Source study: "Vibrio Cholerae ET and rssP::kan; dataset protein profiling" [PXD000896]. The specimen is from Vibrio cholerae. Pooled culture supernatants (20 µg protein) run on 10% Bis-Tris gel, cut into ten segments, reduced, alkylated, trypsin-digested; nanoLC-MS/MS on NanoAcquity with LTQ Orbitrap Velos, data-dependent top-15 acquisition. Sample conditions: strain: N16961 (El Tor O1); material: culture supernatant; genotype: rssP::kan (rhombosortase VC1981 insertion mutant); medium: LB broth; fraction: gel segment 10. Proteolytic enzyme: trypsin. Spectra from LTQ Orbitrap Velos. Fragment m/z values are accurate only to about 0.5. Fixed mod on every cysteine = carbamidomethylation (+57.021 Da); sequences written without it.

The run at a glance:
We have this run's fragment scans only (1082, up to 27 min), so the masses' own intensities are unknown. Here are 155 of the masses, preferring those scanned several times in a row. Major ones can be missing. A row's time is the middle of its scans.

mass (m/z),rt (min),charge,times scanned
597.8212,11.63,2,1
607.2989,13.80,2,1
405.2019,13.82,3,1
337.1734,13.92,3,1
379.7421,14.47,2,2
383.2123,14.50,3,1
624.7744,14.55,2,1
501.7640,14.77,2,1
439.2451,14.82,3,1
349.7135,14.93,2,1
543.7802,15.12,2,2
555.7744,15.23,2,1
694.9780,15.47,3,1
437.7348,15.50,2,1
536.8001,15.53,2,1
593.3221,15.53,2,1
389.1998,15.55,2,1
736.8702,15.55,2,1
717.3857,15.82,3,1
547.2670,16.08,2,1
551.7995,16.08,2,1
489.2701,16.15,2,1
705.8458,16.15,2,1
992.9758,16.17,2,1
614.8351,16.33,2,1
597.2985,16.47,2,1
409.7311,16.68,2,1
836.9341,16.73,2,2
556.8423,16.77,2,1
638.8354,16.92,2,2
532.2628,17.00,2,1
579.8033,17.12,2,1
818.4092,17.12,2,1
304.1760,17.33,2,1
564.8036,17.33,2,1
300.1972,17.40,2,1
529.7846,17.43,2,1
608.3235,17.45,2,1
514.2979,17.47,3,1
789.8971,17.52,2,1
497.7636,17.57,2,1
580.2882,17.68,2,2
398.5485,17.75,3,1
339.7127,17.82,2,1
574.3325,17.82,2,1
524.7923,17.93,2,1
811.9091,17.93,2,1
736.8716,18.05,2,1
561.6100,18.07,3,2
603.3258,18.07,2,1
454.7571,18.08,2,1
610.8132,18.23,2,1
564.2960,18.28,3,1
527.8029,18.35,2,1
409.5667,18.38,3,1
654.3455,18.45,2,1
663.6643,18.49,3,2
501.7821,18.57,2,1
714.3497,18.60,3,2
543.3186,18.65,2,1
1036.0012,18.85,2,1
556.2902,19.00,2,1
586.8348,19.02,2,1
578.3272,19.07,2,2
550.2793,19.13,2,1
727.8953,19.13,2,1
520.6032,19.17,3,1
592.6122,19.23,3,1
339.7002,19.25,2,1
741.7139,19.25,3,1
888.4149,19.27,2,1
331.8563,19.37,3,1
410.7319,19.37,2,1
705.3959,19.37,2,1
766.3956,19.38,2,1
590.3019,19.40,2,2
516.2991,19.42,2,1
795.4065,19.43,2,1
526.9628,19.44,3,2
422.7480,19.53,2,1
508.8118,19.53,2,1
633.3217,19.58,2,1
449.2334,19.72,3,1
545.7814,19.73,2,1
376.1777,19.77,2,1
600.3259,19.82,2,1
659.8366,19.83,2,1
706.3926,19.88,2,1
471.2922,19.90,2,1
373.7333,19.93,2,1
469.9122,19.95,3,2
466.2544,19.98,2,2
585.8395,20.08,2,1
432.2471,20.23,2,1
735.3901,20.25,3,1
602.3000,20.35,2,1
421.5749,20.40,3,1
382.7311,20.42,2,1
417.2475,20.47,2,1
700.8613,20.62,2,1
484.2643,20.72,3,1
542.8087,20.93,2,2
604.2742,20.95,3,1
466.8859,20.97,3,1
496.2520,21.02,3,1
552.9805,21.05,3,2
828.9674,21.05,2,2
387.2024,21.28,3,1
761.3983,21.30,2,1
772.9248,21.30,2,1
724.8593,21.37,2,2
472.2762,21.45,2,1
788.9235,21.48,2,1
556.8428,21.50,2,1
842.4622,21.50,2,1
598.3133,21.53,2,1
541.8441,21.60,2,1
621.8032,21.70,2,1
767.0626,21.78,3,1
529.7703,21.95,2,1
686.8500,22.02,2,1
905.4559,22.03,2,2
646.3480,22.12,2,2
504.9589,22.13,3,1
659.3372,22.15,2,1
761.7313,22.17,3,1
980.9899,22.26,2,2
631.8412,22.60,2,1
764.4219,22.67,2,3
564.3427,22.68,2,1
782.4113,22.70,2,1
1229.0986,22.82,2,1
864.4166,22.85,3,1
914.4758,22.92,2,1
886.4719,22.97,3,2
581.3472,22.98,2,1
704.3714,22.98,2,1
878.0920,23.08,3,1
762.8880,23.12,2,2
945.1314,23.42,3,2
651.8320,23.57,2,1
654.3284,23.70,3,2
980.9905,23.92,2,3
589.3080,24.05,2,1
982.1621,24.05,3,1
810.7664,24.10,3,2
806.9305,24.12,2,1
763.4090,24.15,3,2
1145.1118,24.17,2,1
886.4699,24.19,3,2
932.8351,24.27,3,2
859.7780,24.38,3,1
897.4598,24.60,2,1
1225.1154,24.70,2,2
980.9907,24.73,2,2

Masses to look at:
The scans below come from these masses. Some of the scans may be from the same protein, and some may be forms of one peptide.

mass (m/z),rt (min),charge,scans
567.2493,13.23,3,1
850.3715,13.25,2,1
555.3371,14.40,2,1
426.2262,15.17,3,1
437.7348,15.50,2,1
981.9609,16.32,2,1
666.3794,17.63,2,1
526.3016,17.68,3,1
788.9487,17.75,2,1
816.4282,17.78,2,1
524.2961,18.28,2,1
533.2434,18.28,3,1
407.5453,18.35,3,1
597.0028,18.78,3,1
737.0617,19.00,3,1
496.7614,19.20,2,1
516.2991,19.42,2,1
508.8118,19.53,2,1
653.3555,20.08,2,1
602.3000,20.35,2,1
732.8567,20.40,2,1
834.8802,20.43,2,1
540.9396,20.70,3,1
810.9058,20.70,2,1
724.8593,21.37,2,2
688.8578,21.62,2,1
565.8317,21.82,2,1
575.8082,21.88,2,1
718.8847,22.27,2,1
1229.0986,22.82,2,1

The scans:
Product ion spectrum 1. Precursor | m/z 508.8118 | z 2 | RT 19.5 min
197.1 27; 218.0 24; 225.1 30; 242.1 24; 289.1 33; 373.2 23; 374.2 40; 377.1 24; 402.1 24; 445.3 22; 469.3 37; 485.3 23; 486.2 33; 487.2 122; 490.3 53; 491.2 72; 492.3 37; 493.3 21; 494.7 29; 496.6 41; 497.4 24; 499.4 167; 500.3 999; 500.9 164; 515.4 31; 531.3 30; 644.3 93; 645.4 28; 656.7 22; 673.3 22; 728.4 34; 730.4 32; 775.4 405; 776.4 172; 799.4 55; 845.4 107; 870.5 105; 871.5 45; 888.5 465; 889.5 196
Candidate: KLMEILAAK [0.99]
Source protein: 5-carboxymethyl-2-hydroxymuconate Delta-isomerase (hpcD, A0A085RG86)
What each peak is:
218.0,y2
225.1,b2-NH3
242.1,b2
289.1,y3
373.2,b3
485.3,b4-NH3
515.4,y5
644.3,y6
645.4,y6 isotope
728.4,b6
775.4,y7
776.4,y7 isotope
799.4,b7
870.5,b8
888.5,y8
889.5,y8 isotope

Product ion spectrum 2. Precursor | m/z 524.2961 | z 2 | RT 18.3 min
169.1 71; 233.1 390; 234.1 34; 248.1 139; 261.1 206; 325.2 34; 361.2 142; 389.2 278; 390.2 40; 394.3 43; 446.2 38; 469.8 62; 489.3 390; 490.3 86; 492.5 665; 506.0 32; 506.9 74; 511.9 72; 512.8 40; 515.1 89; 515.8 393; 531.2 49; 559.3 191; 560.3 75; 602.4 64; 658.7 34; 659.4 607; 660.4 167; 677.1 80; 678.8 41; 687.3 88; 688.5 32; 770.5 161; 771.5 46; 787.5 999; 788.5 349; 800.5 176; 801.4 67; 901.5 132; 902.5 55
Candidate: M[+15.9949]IQGIQITK [0.99]
Source protein: Autonomous glycyl radical cofactor (grcA, Q9KPK6)
What each peak is:
233.1,a2
248.1,y2
261.1,b2
361.2,y3 or a3
389.2,b3
390.2,b3 isotope
394.3,y7^2
446.2,b4
489.3,y4
490.3,y4 isotope
515.1,precursor-H2O^2
531.2,a5
559.3,b5
560.3,b5 isotope
602.4,y5
659.4,y6
660.4,y6 isotope
687.3,b6
688.5,b6 isotope
770.5,y7-NH3
771.5,y7-NH3 isotope
787.5,y7
788.5,y7 isotope
800.5,b7
801.4,b7 isotope
901.5,b8
902.5,b8 isotope

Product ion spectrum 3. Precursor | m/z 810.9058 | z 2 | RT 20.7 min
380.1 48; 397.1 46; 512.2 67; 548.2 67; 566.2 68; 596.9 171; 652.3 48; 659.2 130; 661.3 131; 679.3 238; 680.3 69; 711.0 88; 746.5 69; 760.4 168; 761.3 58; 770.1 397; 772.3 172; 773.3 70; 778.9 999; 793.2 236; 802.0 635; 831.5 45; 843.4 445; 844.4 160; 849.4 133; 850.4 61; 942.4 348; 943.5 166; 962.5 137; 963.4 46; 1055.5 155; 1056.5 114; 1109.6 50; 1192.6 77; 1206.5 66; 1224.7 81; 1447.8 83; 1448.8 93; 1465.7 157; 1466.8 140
Candidate: EAVEHLVALM[+15.9949]DQLH [0.99]
Source protein: Phosphocarrier protein HPr (ptsH, Q9KTD6)
What each peak is:
380.1,y3-NH3
397.1,y3
512.2,y4
548.2,b5-H2O
566.2,b5
596.9,y10^2
652.3,y11-H2O^2
659.2,y5
661.3,b6-H2O
679.3,b6
680.3,b6 isotope
711.0,y12^2
746.5,y13^2
760.4,b7-H2O
761.3,b7-H2O isotope
772.3,y6
773.3,y6 isotope
802.0,precursor-H2O^2
831.5,b8-H2O
843.4,y7
844.4,y7 isotope
849.4,b8
850.4,b8 isotope
942.4,y8
943.5,y8 isotope
962.5,b9
963.4,b9 isotope
1055.5,y9
1056.5,y9 isotope
1109.6,b10
1192.6,y10
1206.5,b11-H2O
1224.7,b11
1447.8,b13-H2O
1448.8,b13-NH3
1465.7,b13
1466.8,b13 isotope

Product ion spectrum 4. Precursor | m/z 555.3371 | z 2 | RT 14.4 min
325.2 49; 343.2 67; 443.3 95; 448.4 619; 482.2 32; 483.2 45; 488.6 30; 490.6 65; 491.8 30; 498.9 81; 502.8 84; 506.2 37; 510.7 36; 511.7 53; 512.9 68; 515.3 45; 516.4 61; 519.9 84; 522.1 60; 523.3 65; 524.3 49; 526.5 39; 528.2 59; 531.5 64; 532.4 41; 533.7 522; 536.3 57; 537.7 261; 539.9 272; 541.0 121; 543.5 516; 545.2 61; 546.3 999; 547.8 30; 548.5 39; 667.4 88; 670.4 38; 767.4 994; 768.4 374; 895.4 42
Candidate: LTKPGAVPQAK [0.99]
Source protein: 7,8-dihydroneopterin aldolase (D6U24_12315, A0A0H8U5A8)
What each peak is:
325.2,b3-H2O
343.2,b3
443.3,y4
448.4,y9^2
498.9,y10^2
546.3,precursor-H2O^2
667.4,b7
670.4,y7
767.4,y8
768.4,y8 isotope
895.4,y9

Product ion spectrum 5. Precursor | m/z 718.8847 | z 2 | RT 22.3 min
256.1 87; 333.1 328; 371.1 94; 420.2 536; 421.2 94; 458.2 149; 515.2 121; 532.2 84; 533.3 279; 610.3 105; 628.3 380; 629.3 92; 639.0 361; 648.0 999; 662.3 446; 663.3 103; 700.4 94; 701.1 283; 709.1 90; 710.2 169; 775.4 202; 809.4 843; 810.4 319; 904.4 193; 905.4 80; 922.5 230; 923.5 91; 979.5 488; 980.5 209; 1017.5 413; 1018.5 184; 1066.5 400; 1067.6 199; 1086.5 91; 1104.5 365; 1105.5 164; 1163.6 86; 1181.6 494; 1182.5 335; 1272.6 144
Candidate: AAIDSGLFEISSVK [0.99]
Source protein: 5-carboxymethyl-2-hydroxymuconate Delta-isomerase (hpcD, A0A085RG86)
What each peak is:
256.1,b3
333.1,y3
371.1,b4
420.2,y4
421.2,y4 isotope
458.2,b5
515.2,b6
533.3,y5
610.3,b7-H2O
628.3,b7
629.3,b7 isotope
648.0,y12^2
662.3,y6
663.3,y6 isotope
775.4,b8
809.4,y7
810.4,y7 isotope
904.4,b9
905.4,b9 isotope
922.5,y8
923.5,y8 isotope
979.5,y9
980.5,y9 isotope
1017.5,b10
1018.5,b10 isotope
1066.5,y10
1067.6,y10 isotope
1086.5,b11-H2O
1104.5,b11
1105.5,b11 isotope
1163.6,y11-H2O or a12
1181.6,y11
1182.5,y11 isotope
1272.6,b13-H2O

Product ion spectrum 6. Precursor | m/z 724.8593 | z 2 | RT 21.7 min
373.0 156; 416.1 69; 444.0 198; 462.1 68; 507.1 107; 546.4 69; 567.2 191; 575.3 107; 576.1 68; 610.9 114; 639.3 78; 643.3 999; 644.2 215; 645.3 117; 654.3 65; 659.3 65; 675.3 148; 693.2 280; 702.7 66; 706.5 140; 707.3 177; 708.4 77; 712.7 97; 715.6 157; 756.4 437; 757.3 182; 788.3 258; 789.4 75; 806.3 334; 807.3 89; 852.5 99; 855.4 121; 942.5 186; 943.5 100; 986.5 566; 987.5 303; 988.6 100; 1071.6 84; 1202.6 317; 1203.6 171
Candidate: VM[+15.9949]MESVLPEIER [0.95]
Source protein: N-acetyltransferase (G3T61_05550, A0A6B3LJ63)
What each peak is:
507.1,b4
546.4,y4
643.3,y5
644.2,y5 isotope
675.3,b6-H2O or y11^2
693.2,b6
715.6,precursor-H2O^2
756.4,y6
757.3,y6 isotope
788.3,b7-H2O
789.4,b7-H2O isotope
806.3,b7
807.3,b7 isotope
855.4,y7
942.5,y8
943.5,y8 isotope
1071.6,y9
1202.6,y10
1203.6,y10 isotope

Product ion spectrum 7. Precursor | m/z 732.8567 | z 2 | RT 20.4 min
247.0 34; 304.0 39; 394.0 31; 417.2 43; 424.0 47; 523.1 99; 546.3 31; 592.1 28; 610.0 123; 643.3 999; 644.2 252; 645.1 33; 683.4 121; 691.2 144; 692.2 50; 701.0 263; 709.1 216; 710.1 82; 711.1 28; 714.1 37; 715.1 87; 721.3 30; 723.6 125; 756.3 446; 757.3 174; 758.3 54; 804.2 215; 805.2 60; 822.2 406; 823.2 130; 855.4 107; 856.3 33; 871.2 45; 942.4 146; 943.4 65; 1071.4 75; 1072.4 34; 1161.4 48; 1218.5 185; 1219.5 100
Compared with scan 6, this peptide measures about 15.99 Da heavier. Recurring here: that scan's y4, y5, y6, y7, y8 and y9. Moved by the same mass: scan 6's b4 to 523.1, b6 to 709.1, b7 to 822.2, y10 to 1218.5.
Candidate: VM[+15.9949]M[+15.9949]ESVLPEIER [0.99]
Source protein: N-acetyltransferase (G3T61_05550, A0A6B3LJ63)
What each peak is:
247.0,b2
304.0,y2
394.0,b3
417.2,y3
523.1,b4
546.3,y4
592.1,b5-H2O
610.0,b5 or y10^2
643.3,y5
644.2,y5 isotope
683.4,y11^2
691.2,b6-H2O
709.1,b6
710.1,b6 isotope
723.6,precursor-H2O^2
756.3,y6
757.3,y6 isotope
804.2,b7-H2O
805.2,b7-H2O isotope
822.2,b7
823.2,b7 isotope
855.4,y7
856.3,y7 isotope
942.4,y8
943.4,y8 isotope
1071.4,y9
1072.4,y9 isotope
1161.4,b10
1218.5,y10
1219.5,y10 isotope

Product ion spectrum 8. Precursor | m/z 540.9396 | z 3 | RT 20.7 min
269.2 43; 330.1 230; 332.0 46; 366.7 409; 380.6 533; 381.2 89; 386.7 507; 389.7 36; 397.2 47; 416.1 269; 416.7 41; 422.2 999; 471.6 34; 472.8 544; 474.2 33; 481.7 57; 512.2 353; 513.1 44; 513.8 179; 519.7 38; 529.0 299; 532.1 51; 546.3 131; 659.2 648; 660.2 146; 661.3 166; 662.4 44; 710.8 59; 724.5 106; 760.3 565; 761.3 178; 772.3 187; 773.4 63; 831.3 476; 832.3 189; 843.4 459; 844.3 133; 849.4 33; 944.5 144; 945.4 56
The same neutral mass as scan 3, at another charge and at about the same time. The peaks in common include scan 3's b8, y3, y4, y5, y6, y7 and y12^2.
Candidate: EAVEHLVALM[+15.9949]DQLH [0.99]
Source protein: Phosphocarrier protein HPr (ptsH, Q9KTD6)
What each peak is:
269.2,y2
330.1,y5^2
380.6,b7-H2O^2
386.7,y6^2
389.7,b7^2
397.2,y3
416.1,b8-H2O^2
422.2,y7^2
471.6,y8^2
472.8,b9-H2O^2
481.7,b9^2
512.2,y4
513.1,y4 isotope
546.3,b10-H2O^2
659.2,y5
660.2,y5 isotope
661.3,y11^2 or b6-H2O
710.8,y12^2
724.5,b13-H2O^2
772.3,y6
773.4,y6 isotope
843.4,y7
844.3,y7 isotope
849.4,b8
944.5,b9-H2O
945.4,b9-H2O isotope

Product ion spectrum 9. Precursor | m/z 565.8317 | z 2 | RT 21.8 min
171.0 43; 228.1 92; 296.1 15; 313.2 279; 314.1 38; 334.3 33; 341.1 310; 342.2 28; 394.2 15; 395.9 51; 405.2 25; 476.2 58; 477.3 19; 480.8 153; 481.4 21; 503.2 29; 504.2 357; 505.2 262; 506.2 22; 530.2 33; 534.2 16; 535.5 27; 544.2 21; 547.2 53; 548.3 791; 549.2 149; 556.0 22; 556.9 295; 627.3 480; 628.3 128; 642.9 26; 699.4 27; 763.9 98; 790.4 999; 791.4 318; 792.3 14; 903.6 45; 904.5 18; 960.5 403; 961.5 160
Candidate: AVGIYPEILR [0.99]
Source protein: Amino acid ABC transporter substrate-binding protein (FXF03_09530, A0ABD7SNR3)
What each peak is:
171.0,b2
228.1,b3
313.2,a4
341.1,b4
395.9,y6^2
476.2,a5
480.8,y8^2
504.2,b5
530.2,y4
556.9,precursor-H2O^2
627.3,y5
628.3,y5 isotope
790.4,y6
791.4,y6 isotope
903.6,y7
904.5,y7 isotope
960.5,y8
961.5,y8 isotope

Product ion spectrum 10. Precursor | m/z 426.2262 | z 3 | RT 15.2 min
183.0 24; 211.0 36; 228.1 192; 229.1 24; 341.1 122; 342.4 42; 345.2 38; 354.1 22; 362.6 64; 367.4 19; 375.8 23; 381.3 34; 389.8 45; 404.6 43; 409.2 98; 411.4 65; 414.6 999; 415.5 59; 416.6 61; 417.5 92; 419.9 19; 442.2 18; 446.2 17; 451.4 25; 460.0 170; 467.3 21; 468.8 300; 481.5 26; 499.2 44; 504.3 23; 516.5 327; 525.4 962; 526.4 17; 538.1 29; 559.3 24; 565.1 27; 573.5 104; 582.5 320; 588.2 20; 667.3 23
Candidate: LNIDHNAGTPPK [0.99]
Source protein: Thioredoxin (VC_0306, Q9KV51)
What each peak is:
211.0,b2-NH3
228.1,b2
341.1,y3 or b3
354.1,b6^2
389.8,b7^2
409.2,b8-H2O^2
411.4,y8^2
442.2,y4
468.8,y9^2 or b9^2
499.2,y5
525.4,y10^2
573.5,y11-H2O^2 or y11-NH3^2
582.5,y11^2

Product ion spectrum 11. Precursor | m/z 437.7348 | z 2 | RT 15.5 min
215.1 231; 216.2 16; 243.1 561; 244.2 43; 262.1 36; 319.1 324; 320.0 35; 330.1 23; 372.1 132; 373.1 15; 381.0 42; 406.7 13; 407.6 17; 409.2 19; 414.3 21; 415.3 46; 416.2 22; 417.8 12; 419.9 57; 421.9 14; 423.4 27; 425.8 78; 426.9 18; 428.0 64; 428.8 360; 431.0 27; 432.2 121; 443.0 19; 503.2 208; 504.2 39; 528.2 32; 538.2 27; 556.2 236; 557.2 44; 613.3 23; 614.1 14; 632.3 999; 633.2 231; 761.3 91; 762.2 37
Candidate: IEEALGSR [0.99]
Source protein: Enolase (eno, Q9KPC5)
What each peak is:
215.1,a2
243.1,b2
262.1,y2
319.1,y3
372.1,b3
373.1,b3 isotope
414.3,y4-H2O
428.8,precursor-H2O^2
432.2,y4
503.2,y5
504.2,y5 isotope
528.2,a5
538.2,b5-H2O
556.2,b5
557.2,b5 isotope
613.3,b6
632.3,y6
633.2,y6 isotope
761.3,y7
762.2,y7 isotope

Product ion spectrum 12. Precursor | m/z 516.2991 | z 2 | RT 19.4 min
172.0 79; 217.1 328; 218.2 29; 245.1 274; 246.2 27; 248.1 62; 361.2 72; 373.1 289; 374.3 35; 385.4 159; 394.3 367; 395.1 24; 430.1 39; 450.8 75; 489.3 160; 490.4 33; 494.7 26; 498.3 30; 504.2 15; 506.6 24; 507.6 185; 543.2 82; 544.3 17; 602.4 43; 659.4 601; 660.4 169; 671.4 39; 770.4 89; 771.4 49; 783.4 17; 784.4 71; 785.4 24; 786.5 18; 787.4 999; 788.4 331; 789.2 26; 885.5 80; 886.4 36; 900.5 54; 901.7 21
Against scan 2, this peptide measures about 15.99 Da lighter. Recurring here: that scan's y2, y4, y5, y6, y7 and y7^2. Moved by the same mass: scan 2's b2 to 245.1, b3 to 373.1, b4 to 430.1, b5 to 543.2, b6 to 671.4.
Candidate: MIQGIQITK [0.99]
Source protein: Autonomous glycyl radical cofactor (grcA, Q9KPK6)
What each peak is:
217.1,a2
245.1,b2
248.1,y2
361.2,y3
373.1,b3
374.3,b3 isotope
385.4,y7-H2O^2
394.3,y7^2
430.1,b4
450.8,y8^2
489.3,y4
490.4,y4 isotope
507.6,precursor-H2O^2
543.2,b5
544.3,b5 isotope
602.4,y5
659.4,y6
660.4,y6 isotope
671.4,b6
770.4,y7-NH3
771.4,y7-NH3 isotope
784.4,b7
785.4,b7 isotope
787.4,y7
788.4,y7 isotope
885.5,b8
886.4,b8 isotope
900.5,y8
901.7,y8 isotope

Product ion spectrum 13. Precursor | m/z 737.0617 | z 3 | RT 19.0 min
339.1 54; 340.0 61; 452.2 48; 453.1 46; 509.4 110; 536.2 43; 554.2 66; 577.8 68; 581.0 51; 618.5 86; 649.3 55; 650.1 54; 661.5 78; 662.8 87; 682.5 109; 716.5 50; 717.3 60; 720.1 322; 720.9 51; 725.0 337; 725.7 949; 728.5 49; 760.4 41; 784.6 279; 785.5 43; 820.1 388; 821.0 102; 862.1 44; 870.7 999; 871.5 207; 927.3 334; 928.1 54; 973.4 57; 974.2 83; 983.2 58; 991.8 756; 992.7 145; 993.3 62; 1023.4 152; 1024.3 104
Candidate: QVEITAENGLHTRPAAQFVK [0.99]
Source protein: Phosphocarrier protein HPr (ptsH, Q9KTD6)
What each peak is:
339.1,b3-H2O
452.2,b4-H2O
509.4,y9^2
577.8,y10^2
618.5,y17^3
662.8,y12^2
716.5,b13-H2O^2
720.1,y13^2
725.7,b13^2
760.4,y7
784.6,y14^2
820.1,y15^2
870.7,y16^2
927.3,y17^2
991.8,y18^2
1023.4,b19-H2O^2 or b19-NH3^2

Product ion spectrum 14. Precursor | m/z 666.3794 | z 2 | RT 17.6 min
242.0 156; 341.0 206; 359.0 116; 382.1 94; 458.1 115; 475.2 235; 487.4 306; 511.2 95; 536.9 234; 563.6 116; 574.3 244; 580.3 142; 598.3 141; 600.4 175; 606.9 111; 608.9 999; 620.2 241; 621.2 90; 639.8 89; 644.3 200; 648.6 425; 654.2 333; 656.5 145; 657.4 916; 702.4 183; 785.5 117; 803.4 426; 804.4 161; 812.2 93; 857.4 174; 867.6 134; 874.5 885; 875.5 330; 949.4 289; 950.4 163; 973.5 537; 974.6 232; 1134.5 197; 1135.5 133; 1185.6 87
Candidate: DGSVVATKVGALSK [0.99]
Source protein: Thioredoxin (VC_0306, Q9KV51)
What each peak is:
242.0,b3-H2O
341.0,b4-H2O
359.0,b4
458.1,b5
475.2,y5
487.4,y10^2
511.2,b6-H2O
536.9,y11^2
574.3,y6
580.3,y12^2
608.9,y13^2
657.4,precursor-H2O^2
702.4,y7
785.5,y8-H2O
803.4,y8
804.4,y8 isotope
857.4,b9
874.5,y9
875.5,y9 isotope
973.5,y10
974.6,y10 isotope
1185.6,b13

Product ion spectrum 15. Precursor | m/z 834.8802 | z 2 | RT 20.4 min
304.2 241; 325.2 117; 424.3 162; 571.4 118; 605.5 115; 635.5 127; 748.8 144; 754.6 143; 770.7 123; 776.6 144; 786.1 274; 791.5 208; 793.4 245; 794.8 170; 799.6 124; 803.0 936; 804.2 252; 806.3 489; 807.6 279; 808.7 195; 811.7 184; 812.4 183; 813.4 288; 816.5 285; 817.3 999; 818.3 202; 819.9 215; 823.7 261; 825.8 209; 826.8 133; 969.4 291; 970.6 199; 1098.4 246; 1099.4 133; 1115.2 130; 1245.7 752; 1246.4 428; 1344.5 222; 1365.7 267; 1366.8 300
Candidate: PNLVM[+15.9949]EYSNSVDER [0.99]
Source protein: 5-carboxymethyl-2-hydroxymuconate Delta-isomerase (hpcD, A0A085RG86)
What each peak is:
304.2,y2
325.2,b3
424.3,b4
571.4,b5
806.3,y7
825.8,precursor-H2O^2
969.4,y8
1098.4,y9
1099.4,y9 isotope
1245.7,y10
1344.5,y11

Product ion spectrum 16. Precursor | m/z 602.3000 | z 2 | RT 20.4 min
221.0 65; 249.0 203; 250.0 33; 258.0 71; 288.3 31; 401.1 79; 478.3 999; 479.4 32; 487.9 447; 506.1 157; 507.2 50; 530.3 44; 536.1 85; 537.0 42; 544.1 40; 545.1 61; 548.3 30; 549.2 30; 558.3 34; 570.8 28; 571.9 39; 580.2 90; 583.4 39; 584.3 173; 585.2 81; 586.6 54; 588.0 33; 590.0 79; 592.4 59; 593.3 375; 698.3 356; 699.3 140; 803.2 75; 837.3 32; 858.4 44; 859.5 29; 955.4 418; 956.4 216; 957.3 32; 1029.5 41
Candidate: [-17.0265]-QHPCPAELLR [0.99]
Source protein: Tryptophanase (tnaA, Q9KN05)
What each peak is:
221.0,a2
249.0,b2
401.1,y3
478.3,y8^2
487.9,b4-H2O
506.1,b4
507.2,b4 isotope
530.3,y4
584.3,y5-NH3
585.2,y5-NH3 isotope
593.3,precursor-H2O^2
698.3,y6
699.3,y6 isotope
803.2,b7
858.4,y7
859.5,y7 isotope
955.4,y8
956.4,y8 isotope
1029.5,b9

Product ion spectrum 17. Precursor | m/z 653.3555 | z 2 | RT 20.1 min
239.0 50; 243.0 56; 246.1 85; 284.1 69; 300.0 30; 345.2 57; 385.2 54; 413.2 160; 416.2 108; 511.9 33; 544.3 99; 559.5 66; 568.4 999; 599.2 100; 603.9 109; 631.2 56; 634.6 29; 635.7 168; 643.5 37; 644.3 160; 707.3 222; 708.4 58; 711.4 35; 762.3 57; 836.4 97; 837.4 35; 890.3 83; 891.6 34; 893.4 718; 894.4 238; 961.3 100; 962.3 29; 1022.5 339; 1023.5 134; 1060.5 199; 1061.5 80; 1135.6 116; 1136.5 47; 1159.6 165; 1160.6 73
Candidate: VALEGEYQAVVK [0.99]
Source protein: N-acetyltransferase (G3T61_05550, A0A6B3LJ63)
What each peak is:
246.1,y2
284.1,b3
345.2,y3
385.2,a4
413.2,b4
416.2,y4
511.9,y9^2
544.3,y5
568.4,y10^2
599.2,b6
603.9,y11^2
644.3,precursor-H2O^2
707.3,y6
708.4,y6 isotope
762.3,b7
836.4,y7
837.4,y7 isotope
890.3,b8
893.4,y8
894.4,y8 isotope
961.3,b9
962.3,b9 isotope
1022.5,y9
1023.5,y9 isotope
1060.5,b10
1061.5,b10 isotope
1135.6,y10
1136.5,y10 isotope
1159.6,b11
1160.6,b11 isotope

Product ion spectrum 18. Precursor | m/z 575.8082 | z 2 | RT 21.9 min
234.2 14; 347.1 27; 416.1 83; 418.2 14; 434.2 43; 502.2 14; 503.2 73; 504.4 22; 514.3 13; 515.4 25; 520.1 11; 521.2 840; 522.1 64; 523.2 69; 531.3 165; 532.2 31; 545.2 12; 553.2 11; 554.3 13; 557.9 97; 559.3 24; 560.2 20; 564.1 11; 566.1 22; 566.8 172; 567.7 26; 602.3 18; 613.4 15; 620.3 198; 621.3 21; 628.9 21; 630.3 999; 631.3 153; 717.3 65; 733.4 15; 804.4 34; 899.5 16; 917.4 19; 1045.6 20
Candidate: FAQALVSSLQS [0.99]
Source protein: UPF0352 protein VC_2040 (VC_2040, Q9KQF8)
What each peak is:
416.1,y4-H2O
418.2,b4
434.2,y4
503.2,y5-H2O
521.2,y5
522.1,y5 isotope
531.3,b5
532.2,b5 isotope
566.8,precursor-H2O^2
620.3,y6
621.3,y6 isotope
630.3,b6
631.3,b6 isotope
717.3,b7
899.5,b9-H2O
917.4,b9
1045.6,b10

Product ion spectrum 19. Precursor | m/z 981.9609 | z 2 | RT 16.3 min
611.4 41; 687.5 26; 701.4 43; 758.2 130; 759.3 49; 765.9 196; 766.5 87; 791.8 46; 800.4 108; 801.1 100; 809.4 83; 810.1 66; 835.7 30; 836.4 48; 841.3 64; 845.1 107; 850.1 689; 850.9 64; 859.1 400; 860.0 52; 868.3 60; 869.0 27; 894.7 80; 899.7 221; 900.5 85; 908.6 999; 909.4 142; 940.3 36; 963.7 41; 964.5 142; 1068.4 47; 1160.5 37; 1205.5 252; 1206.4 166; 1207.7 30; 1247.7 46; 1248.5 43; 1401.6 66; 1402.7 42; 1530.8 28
Candidate: LNSENSASHQHPVESVVE [0.99]
Source protein: Anti-sigma-E factor RseA (FXF03_10370, A0ABD7SJQ7)
What each peak is:
758.2,y7
759.3,y7 isotope
765.9,b14^2
809.4,b15^2
850.1,b16-H2O^2
859.1,b16^2
868.3,y16^2
908.6,b17^2
940.3,b9
1068.4,b10
1160.5,y10
1205.5,b11
1206.4,b11 isotope
1247.7,y11
1248.5,y11 isotope
1401.6,b13
1402.7,b13 isotope
1530.8,b14

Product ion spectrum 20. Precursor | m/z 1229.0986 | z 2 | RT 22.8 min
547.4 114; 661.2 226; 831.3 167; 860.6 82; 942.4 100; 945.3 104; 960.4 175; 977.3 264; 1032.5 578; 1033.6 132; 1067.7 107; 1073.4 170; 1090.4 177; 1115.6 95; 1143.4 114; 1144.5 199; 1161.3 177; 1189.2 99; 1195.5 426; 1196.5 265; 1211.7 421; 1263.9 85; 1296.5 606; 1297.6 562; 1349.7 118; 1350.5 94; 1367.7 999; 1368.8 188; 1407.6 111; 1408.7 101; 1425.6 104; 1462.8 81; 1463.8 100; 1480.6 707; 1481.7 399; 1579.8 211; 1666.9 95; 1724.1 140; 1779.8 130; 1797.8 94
Candidate: IDFDENGSVLATYSNGINTTLGR [0.99]
Source protein: Flagellar hook protein FlgE (flgE, A0A5C9Q2I9)
What each peak is:
547.4,y5
661.2,y6
831.3,y8
945.3,y9
960.4,b9-NH3
977.3,b9
1032.5,y10
1033.6,y10 isotope
1073.4,b10-NH3
1090.4,b10
1143.4,b11-H2O
1144.5,b11-NH3
1161.3,b11
1195.5,y11
1196.5,y11 isotope
1296.5,y12
1297.6,y12 isotope
1367.7,y13
1368.8,y13 isotope
1407.6,b13-H2O
1408.7,b13-H2O isotope
1425.6,b13
1480.6,y14
1481.7,y14 isotope
1579.8,y15
1666.9,y16
1779.8,b17-NH3

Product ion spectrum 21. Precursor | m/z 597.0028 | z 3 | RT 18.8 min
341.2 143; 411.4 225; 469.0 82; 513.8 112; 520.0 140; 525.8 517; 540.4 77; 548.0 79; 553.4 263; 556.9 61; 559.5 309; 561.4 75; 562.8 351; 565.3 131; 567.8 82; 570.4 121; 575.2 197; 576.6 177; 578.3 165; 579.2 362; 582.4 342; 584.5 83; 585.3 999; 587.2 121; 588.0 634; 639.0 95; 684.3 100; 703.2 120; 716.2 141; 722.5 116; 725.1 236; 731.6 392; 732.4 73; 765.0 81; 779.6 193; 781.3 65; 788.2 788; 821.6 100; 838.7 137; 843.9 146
Candidate: LTIGKLNIDHNAGTPPK [0.99]
Source protein: Thioredoxin (VC_0306, Q9KV51)
What each peak is:
341.2,y3
411.4,y8^2
469.0,y9^2 or y13^3
559.5,y16^3
570.4,y6
582.4,y11^2
639.0,y12^2
684.3,y7
703.2,y13^2
722.5,b7-H2O or y14-H2O^2
725.1,b14^2
731.6,y14^2
788.2,y15^2
838.7,y16^2

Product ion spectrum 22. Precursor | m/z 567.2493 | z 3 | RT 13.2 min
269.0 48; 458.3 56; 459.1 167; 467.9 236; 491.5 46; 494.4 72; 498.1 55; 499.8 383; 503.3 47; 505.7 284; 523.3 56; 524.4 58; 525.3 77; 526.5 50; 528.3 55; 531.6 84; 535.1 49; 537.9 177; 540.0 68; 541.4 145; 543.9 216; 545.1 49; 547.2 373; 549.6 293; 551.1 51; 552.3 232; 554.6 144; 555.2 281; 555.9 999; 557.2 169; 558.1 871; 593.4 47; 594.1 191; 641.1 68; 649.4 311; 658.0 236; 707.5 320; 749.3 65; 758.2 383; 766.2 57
Candidate: ANTVQHDANNHCYR [0.99]
Source protein: N-acetyltransferase (G3T61_05550, A0A6B3LJ63)
What each peak is:
269.0,b3-H2O
467.9,y7^2
498.1,y3
505.7,y12^3
525.3,y8^2
543.9,y13^3
594.1,y9^2
658.0,y10^2
707.5,y11^2
758.2,y12^2
766.2,b7

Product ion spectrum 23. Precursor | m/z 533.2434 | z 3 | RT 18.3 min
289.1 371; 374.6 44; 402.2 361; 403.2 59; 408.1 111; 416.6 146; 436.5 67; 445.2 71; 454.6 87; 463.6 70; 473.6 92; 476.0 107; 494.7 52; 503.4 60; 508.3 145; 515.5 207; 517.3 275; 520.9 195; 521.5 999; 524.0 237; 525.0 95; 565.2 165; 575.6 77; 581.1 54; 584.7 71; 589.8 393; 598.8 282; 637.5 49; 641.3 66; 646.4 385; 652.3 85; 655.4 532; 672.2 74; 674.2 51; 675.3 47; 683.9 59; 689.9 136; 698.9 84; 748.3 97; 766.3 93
Candidate: NSSHVFCGGSYLGGR [0.99]
Source protein: Serine protease (A0A2P1E041)
What each peak is:
289.1,y3 or b3
374.6,y8-H2O^2
402.2,y4
403.2,y4 isotope
416.6,b7^2
445.2,b8^2
454.6,y9-H2O^2
463.6,y9^2
473.6,b9^2
508.3,b10-H2O^2
517.3,b10^2
565.2,y5
589.8,b11-H2O^2
598.8,b11^2
646.4,b12-H2O^2 or y12-H2O^2
652.3,y6
655.4,y12^2 or b12^2
672.2,b6
683.9,b13^2
689.9,y13-H2O^2
698.9,y13^2
748.3,y8-H2O
766.3,y8

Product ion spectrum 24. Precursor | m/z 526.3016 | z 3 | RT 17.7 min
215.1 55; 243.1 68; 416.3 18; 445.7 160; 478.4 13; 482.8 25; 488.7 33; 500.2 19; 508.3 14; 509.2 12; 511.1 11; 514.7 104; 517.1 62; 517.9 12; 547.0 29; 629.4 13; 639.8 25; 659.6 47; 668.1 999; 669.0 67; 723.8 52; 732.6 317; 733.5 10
Candidate: IEGGQHLNVNVLKR [0.99]
Source protein: Autonomous glycyl radical cofactor (grcA, Q9KPK6)
What each peak is:
215.1,a2
243.1,b2
445.7,y12^3
488.7,y13^3
547.0,y9^2
639.8,y11^2
668.1,y12^2
732.6,y13^2

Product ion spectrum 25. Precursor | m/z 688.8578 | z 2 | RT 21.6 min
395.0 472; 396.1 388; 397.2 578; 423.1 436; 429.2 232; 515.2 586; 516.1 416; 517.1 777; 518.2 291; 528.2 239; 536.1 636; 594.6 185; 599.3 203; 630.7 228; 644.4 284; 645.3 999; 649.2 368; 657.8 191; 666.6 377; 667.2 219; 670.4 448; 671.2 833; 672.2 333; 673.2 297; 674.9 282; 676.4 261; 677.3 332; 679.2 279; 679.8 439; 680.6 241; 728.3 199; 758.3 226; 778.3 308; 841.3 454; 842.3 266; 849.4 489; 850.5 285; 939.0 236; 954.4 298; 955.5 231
Candidate: VAEEVAELIM[+15.9949]TR [0.99]
Source protein: 7,8-dihydroneopterin aldolase (D6U24_12315, A0A0H8U5A8)
What each peak is:
423.1,y3
429.2,b4
528.2,b5
536.1,y4
599.3,b6
649.2,y5
679.8,precursor-H2O^2
728.3,b7
778.3,y6
841.3,b8
842.3,b8 isotope
849.4,y7
850.5,y7 isotope
954.4,b9
955.5,b9 isotope

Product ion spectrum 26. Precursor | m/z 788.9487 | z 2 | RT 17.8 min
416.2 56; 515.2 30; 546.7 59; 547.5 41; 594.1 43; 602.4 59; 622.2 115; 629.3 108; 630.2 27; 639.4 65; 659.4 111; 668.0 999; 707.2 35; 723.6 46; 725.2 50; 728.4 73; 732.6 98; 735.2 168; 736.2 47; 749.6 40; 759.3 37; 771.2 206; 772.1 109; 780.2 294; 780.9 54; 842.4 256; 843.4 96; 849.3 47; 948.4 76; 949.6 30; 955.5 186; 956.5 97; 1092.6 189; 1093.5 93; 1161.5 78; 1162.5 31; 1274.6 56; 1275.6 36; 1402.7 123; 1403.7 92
Same neutral mass as scan 24, at another charge and at about the same time. The peaks in common include scan 24's y9^2, y11^2, y12^2 and y13^2.
Candidate: IEGGQHLNVNVLKR [0.99]
Source protein: Autonomous glycyl radical cofactor (grcA, Q9KPK6)
What each peak is:
416.2,y3
515.2,y4
546.7,y9^2
594.1,a6
622.2,b6
629.3,y5
630.2,y5 isotope
639.4,y11^2
668.0,y12^2
707.2,a7
728.4,y6
732.6,y13^2
735.2,b7
736.2,b7 isotope
780.2,precursor-H2O^2
842.4,y7
843.4,y7 isotope
849.3,b8
948.4,b9
955.5,y8
956.5,y8 isotope
1092.6,y9
1093.5,y9 isotope
1161.5,b11
1162.5,b11 isotope
1274.6,b12
1275.6,b12 isotope
1402.7,b13
1403.7,b13 isotope

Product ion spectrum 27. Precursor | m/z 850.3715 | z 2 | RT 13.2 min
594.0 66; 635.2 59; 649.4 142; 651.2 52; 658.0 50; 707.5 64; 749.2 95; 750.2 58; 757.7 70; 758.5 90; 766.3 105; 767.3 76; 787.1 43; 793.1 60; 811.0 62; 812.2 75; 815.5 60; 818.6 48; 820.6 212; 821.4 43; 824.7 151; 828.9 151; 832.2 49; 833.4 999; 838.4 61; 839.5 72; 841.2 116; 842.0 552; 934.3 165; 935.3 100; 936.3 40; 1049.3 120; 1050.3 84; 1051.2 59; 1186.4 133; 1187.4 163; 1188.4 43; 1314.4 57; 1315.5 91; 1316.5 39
Candidate: ANTVQHDANNHCYR [0.99]
Source protein: N-acetyltransferase (G3T61_05550, A0A6B3LJ63)
What each peak is:
635.2,y4
651.2,b6
749.2,y5
750.2,y5 isotope
757.7,y12^2
766.3,b7
841.2,precursor-H2O^2
934.3,y7
935.3,y7 isotope
1049.3,y8
1050.3,y8 isotope
1186.4,y9
1314.4,y10

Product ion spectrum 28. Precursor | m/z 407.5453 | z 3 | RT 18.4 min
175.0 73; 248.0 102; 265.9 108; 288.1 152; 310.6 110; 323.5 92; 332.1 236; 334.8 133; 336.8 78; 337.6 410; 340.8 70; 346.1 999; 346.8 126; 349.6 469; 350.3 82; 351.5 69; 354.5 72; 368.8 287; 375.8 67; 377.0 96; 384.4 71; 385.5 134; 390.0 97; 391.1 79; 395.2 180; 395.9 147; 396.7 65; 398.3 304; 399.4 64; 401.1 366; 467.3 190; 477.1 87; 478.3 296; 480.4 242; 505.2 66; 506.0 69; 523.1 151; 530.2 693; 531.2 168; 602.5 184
Against scan 16, this peptide measures about 17.03 Da heavier. Recurring here: scan 16's y3, y4 and y8^2. Moved by the same mass: that scan's b4 to 523.1.
Candidate: QHPCPAELLR [0.99]
Source protein: Tryptophanase (tnaA, Q9KN05)
What each peak is:
175.0,y1
248.0,b2-H2O
265.9,b2 or y4^2
288.1,y2
310.6,b5^2
337.6,b6-H2O^2 or b6-NH3^2
346.1,b6^2
349.6,y6^2
401.1,y3
467.3,b8^2
478.3,y8^2
505.2,b4-H2O
506.0,b4-NH3
523.1,b4
530.2,y4
531.2,y4 isotope

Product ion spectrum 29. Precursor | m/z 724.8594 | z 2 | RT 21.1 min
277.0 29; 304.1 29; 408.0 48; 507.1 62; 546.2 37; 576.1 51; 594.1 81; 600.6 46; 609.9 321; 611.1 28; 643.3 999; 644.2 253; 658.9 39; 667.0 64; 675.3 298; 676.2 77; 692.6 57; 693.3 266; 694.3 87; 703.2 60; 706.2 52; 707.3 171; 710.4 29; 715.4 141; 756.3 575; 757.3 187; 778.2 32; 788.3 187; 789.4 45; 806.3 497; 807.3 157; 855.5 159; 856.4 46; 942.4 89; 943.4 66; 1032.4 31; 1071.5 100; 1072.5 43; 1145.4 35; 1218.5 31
The same precursor as scan 6. A modification may sit on another residue here, which would move the fragments between the two sites. Shared peaks include scan 6's b6, b7, y4, y5, y6, y7, y8 and y9.
Candidate: VMM[+15.9949]ESVLPEIER [0.98]
Source protein: N-acetyltransferase (G3T61_05550, A0A6B3LJ63)
What each peak is:
304.1,y2
507.1,b4
546.2,y4
576.1,b5-H2O
594.1,b5
609.9,y10^2
643.3,y5
644.2,y5 isotope
675.3,y11^2 or b6-H2O
693.3,b6
694.3,b6 isotope
756.3,y6
757.3,y6 isotope
778.2,a7
788.3,b7-H2O
789.4,b7-H2O isotope
806.3,b7
807.3,b7 isotope
855.5,y7
856.4,y7 isotope
942.4,y8
943.4,y8 isotope
1032.4,b9
1071.5,y9
1072.5,y9 isotope
1145.4,b10
1218.5,y10

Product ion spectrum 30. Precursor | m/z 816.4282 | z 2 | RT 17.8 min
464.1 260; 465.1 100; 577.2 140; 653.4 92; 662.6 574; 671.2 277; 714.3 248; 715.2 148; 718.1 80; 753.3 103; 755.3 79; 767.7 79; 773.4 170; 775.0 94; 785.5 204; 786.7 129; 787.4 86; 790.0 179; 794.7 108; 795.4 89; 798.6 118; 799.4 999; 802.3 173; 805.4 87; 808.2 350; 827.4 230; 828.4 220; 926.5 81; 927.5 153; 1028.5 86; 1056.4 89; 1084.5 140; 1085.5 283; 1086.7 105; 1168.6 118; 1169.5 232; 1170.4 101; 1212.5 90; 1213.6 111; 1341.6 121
Candidate: YQQQGTVLHITSTR [0.99]
Source protein: N-acetyltransferase (G3T61_05550, A0A6B3LJ63)
What each peak is:
464.1,y4
465.1,y4 isotope
577.2,y5
714.3,y6
715.2,y6 isotope
805.4,b7
808.2,precursor-NH3^2
827.4,y7
926.5,y8
1084.5,y10
1168.6,b10
1212.5,y11

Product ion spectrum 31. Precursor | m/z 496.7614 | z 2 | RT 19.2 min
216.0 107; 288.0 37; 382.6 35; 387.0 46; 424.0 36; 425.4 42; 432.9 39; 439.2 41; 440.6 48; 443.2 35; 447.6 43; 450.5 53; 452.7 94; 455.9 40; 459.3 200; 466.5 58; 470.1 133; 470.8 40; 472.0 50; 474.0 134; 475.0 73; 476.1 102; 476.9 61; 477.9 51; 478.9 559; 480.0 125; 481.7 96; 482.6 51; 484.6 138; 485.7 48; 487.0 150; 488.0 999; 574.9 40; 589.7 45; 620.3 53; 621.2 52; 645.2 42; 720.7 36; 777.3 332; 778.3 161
Candidate: SQGGEFVLR [0.90]
Source protein: Glutamate--tRNA ligase (gltX, P0C6Q1)
What each peak is:
216.0,b2
288.0,y2
387.0,y3
459.3,b5
488.0,precursor-H2O^2
777.3,y7
778.3,y7 isotope

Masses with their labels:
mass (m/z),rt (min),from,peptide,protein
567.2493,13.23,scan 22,ANTVQHDANNHCYR,N-acetyltransferase (A0A6B3LJ63)
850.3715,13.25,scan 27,ANTVQHDANNHCYR,N-acetyltransferase (A0A6B3LJ63)
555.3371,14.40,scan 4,LTKPGAVPQAK,"7,8-dihydroneopterin aldolase (A0A0H8U5A8)"
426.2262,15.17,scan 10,LNIDHNAGTPPK,Thioredoxin (Q9KV51)
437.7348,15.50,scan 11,IEEALGSR,eno
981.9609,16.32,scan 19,LNSENSASHQHPVESVVE,Anti-sigma-E factor RseA (A0ABD7SJQ7)
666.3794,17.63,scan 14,DGSVVATKVGALSK,Thioredoxin (Q9KV51)
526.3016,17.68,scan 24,IEGGQHLNVNVLKR,grcA
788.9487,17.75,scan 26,IEGGQHLNVNVLKR,grcA
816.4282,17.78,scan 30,YQQQGTVLHITSTR,N-acetyltransferase (A0A6B3LJ63)
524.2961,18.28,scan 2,M[+15.9949]IQGIQITK,grcA
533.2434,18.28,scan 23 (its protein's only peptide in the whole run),NSSHVFCGGSYLGGR,Serine protease (A0A2P1E041) (rests on one peptide)
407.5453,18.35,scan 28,QHPCPAELLR,tnaA
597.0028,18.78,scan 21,LTIGKLNIDHNAGTPPK,Thioredoxin (Q9KV51)
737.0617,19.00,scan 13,QVEITAENGLHTRPAAQFVK,ptsH
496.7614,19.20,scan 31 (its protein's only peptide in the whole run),SQGGEFVLR,gltX (rests on one peptide)
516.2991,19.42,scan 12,MIQGIQITK,grcA
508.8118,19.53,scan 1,KLMEILAAK,hpcD
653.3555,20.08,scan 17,VALEGEYQAVVK,N-acetyltransferase (A0A6B3LJ63)
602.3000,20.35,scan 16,[-17.0265]-QHPCPAELLR,tnaA
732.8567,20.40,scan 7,VM[+15.9949]M[+15.9949]ESVLPEIER,N-acetyltransferase (A0A6B3LJ63)
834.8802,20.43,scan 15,PNLVM[+15.9949]EYSNSVDER,hpcD
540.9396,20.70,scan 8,EAVEHLVALM[+15.9949]DQLH,ptsH
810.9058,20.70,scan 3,EAVEHLVALM[+15.9949]DQLH,ptsH
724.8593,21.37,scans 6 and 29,VMM[+15.9949]ESVLPEIER,N-acetyltransferase (A0A6B3LJ63)
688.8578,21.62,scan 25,VAEEVAELIM[+15.9949]TR,"7,8-dihydroneopterin aldolase (A0A0H8U5A8)"
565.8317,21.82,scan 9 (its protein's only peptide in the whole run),AVGIYPEILR,Amino acid ABC transporter substrate-binding protein (A0ABD7SNR3) (rests on one peptide)
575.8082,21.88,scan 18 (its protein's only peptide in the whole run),FAQALVSSLQS,VC_2040 (rests on one peptide)
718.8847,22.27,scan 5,AAIDSGLFEISSVK,hpcD
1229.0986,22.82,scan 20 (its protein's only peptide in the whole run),IDFDENGSVLATYSNGINTTLGR,flgE (rests on one peptide)

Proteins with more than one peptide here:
- Scans 1, 5 and 15: 3 peptides of 5-carboxymethyl-2-hydroxymuconate Delta-isomerase (hpcD, A0A085RG86). These scans cover residues 2-15, 28-41 and 83-91 of its 116 residues.
- Scans 2, 12, 24 and 26: 2 peptides of Autonomous glycyl radical cofactor (grcA, Q9KPK6). These scans cover residues 1-9 and 65-78 of its 125 residues.
- Scans 3, 8 and 13: 2 peptides of Phosphocarrier protein HPr (ptsH, Q9KTD6). These scans cover residues 5-24 and 72-85 of its 85 residues.
- Scans 4 and 25: 2 peptides of 7,8-dihydroneopterin aldolase (D6U24_12315, A0A0H8U5A8). These scans cover residues 87-98 and 108-118 of its 129 residues.
- Scans 6, 7, 17, 22, 27, 29 and 30: 4 peptides of N-acetyltransferase (G3T61_05550, A0A6B3LJ63). These scans cover residues 2-41 and 54-65 of its 95 residues.
- Scans 10, 14 and 21: 3 peptides of Thioredoxin (VC_0306, Q9KV51). These scans cover residues 54-70 and 84-97 of its 108 residues.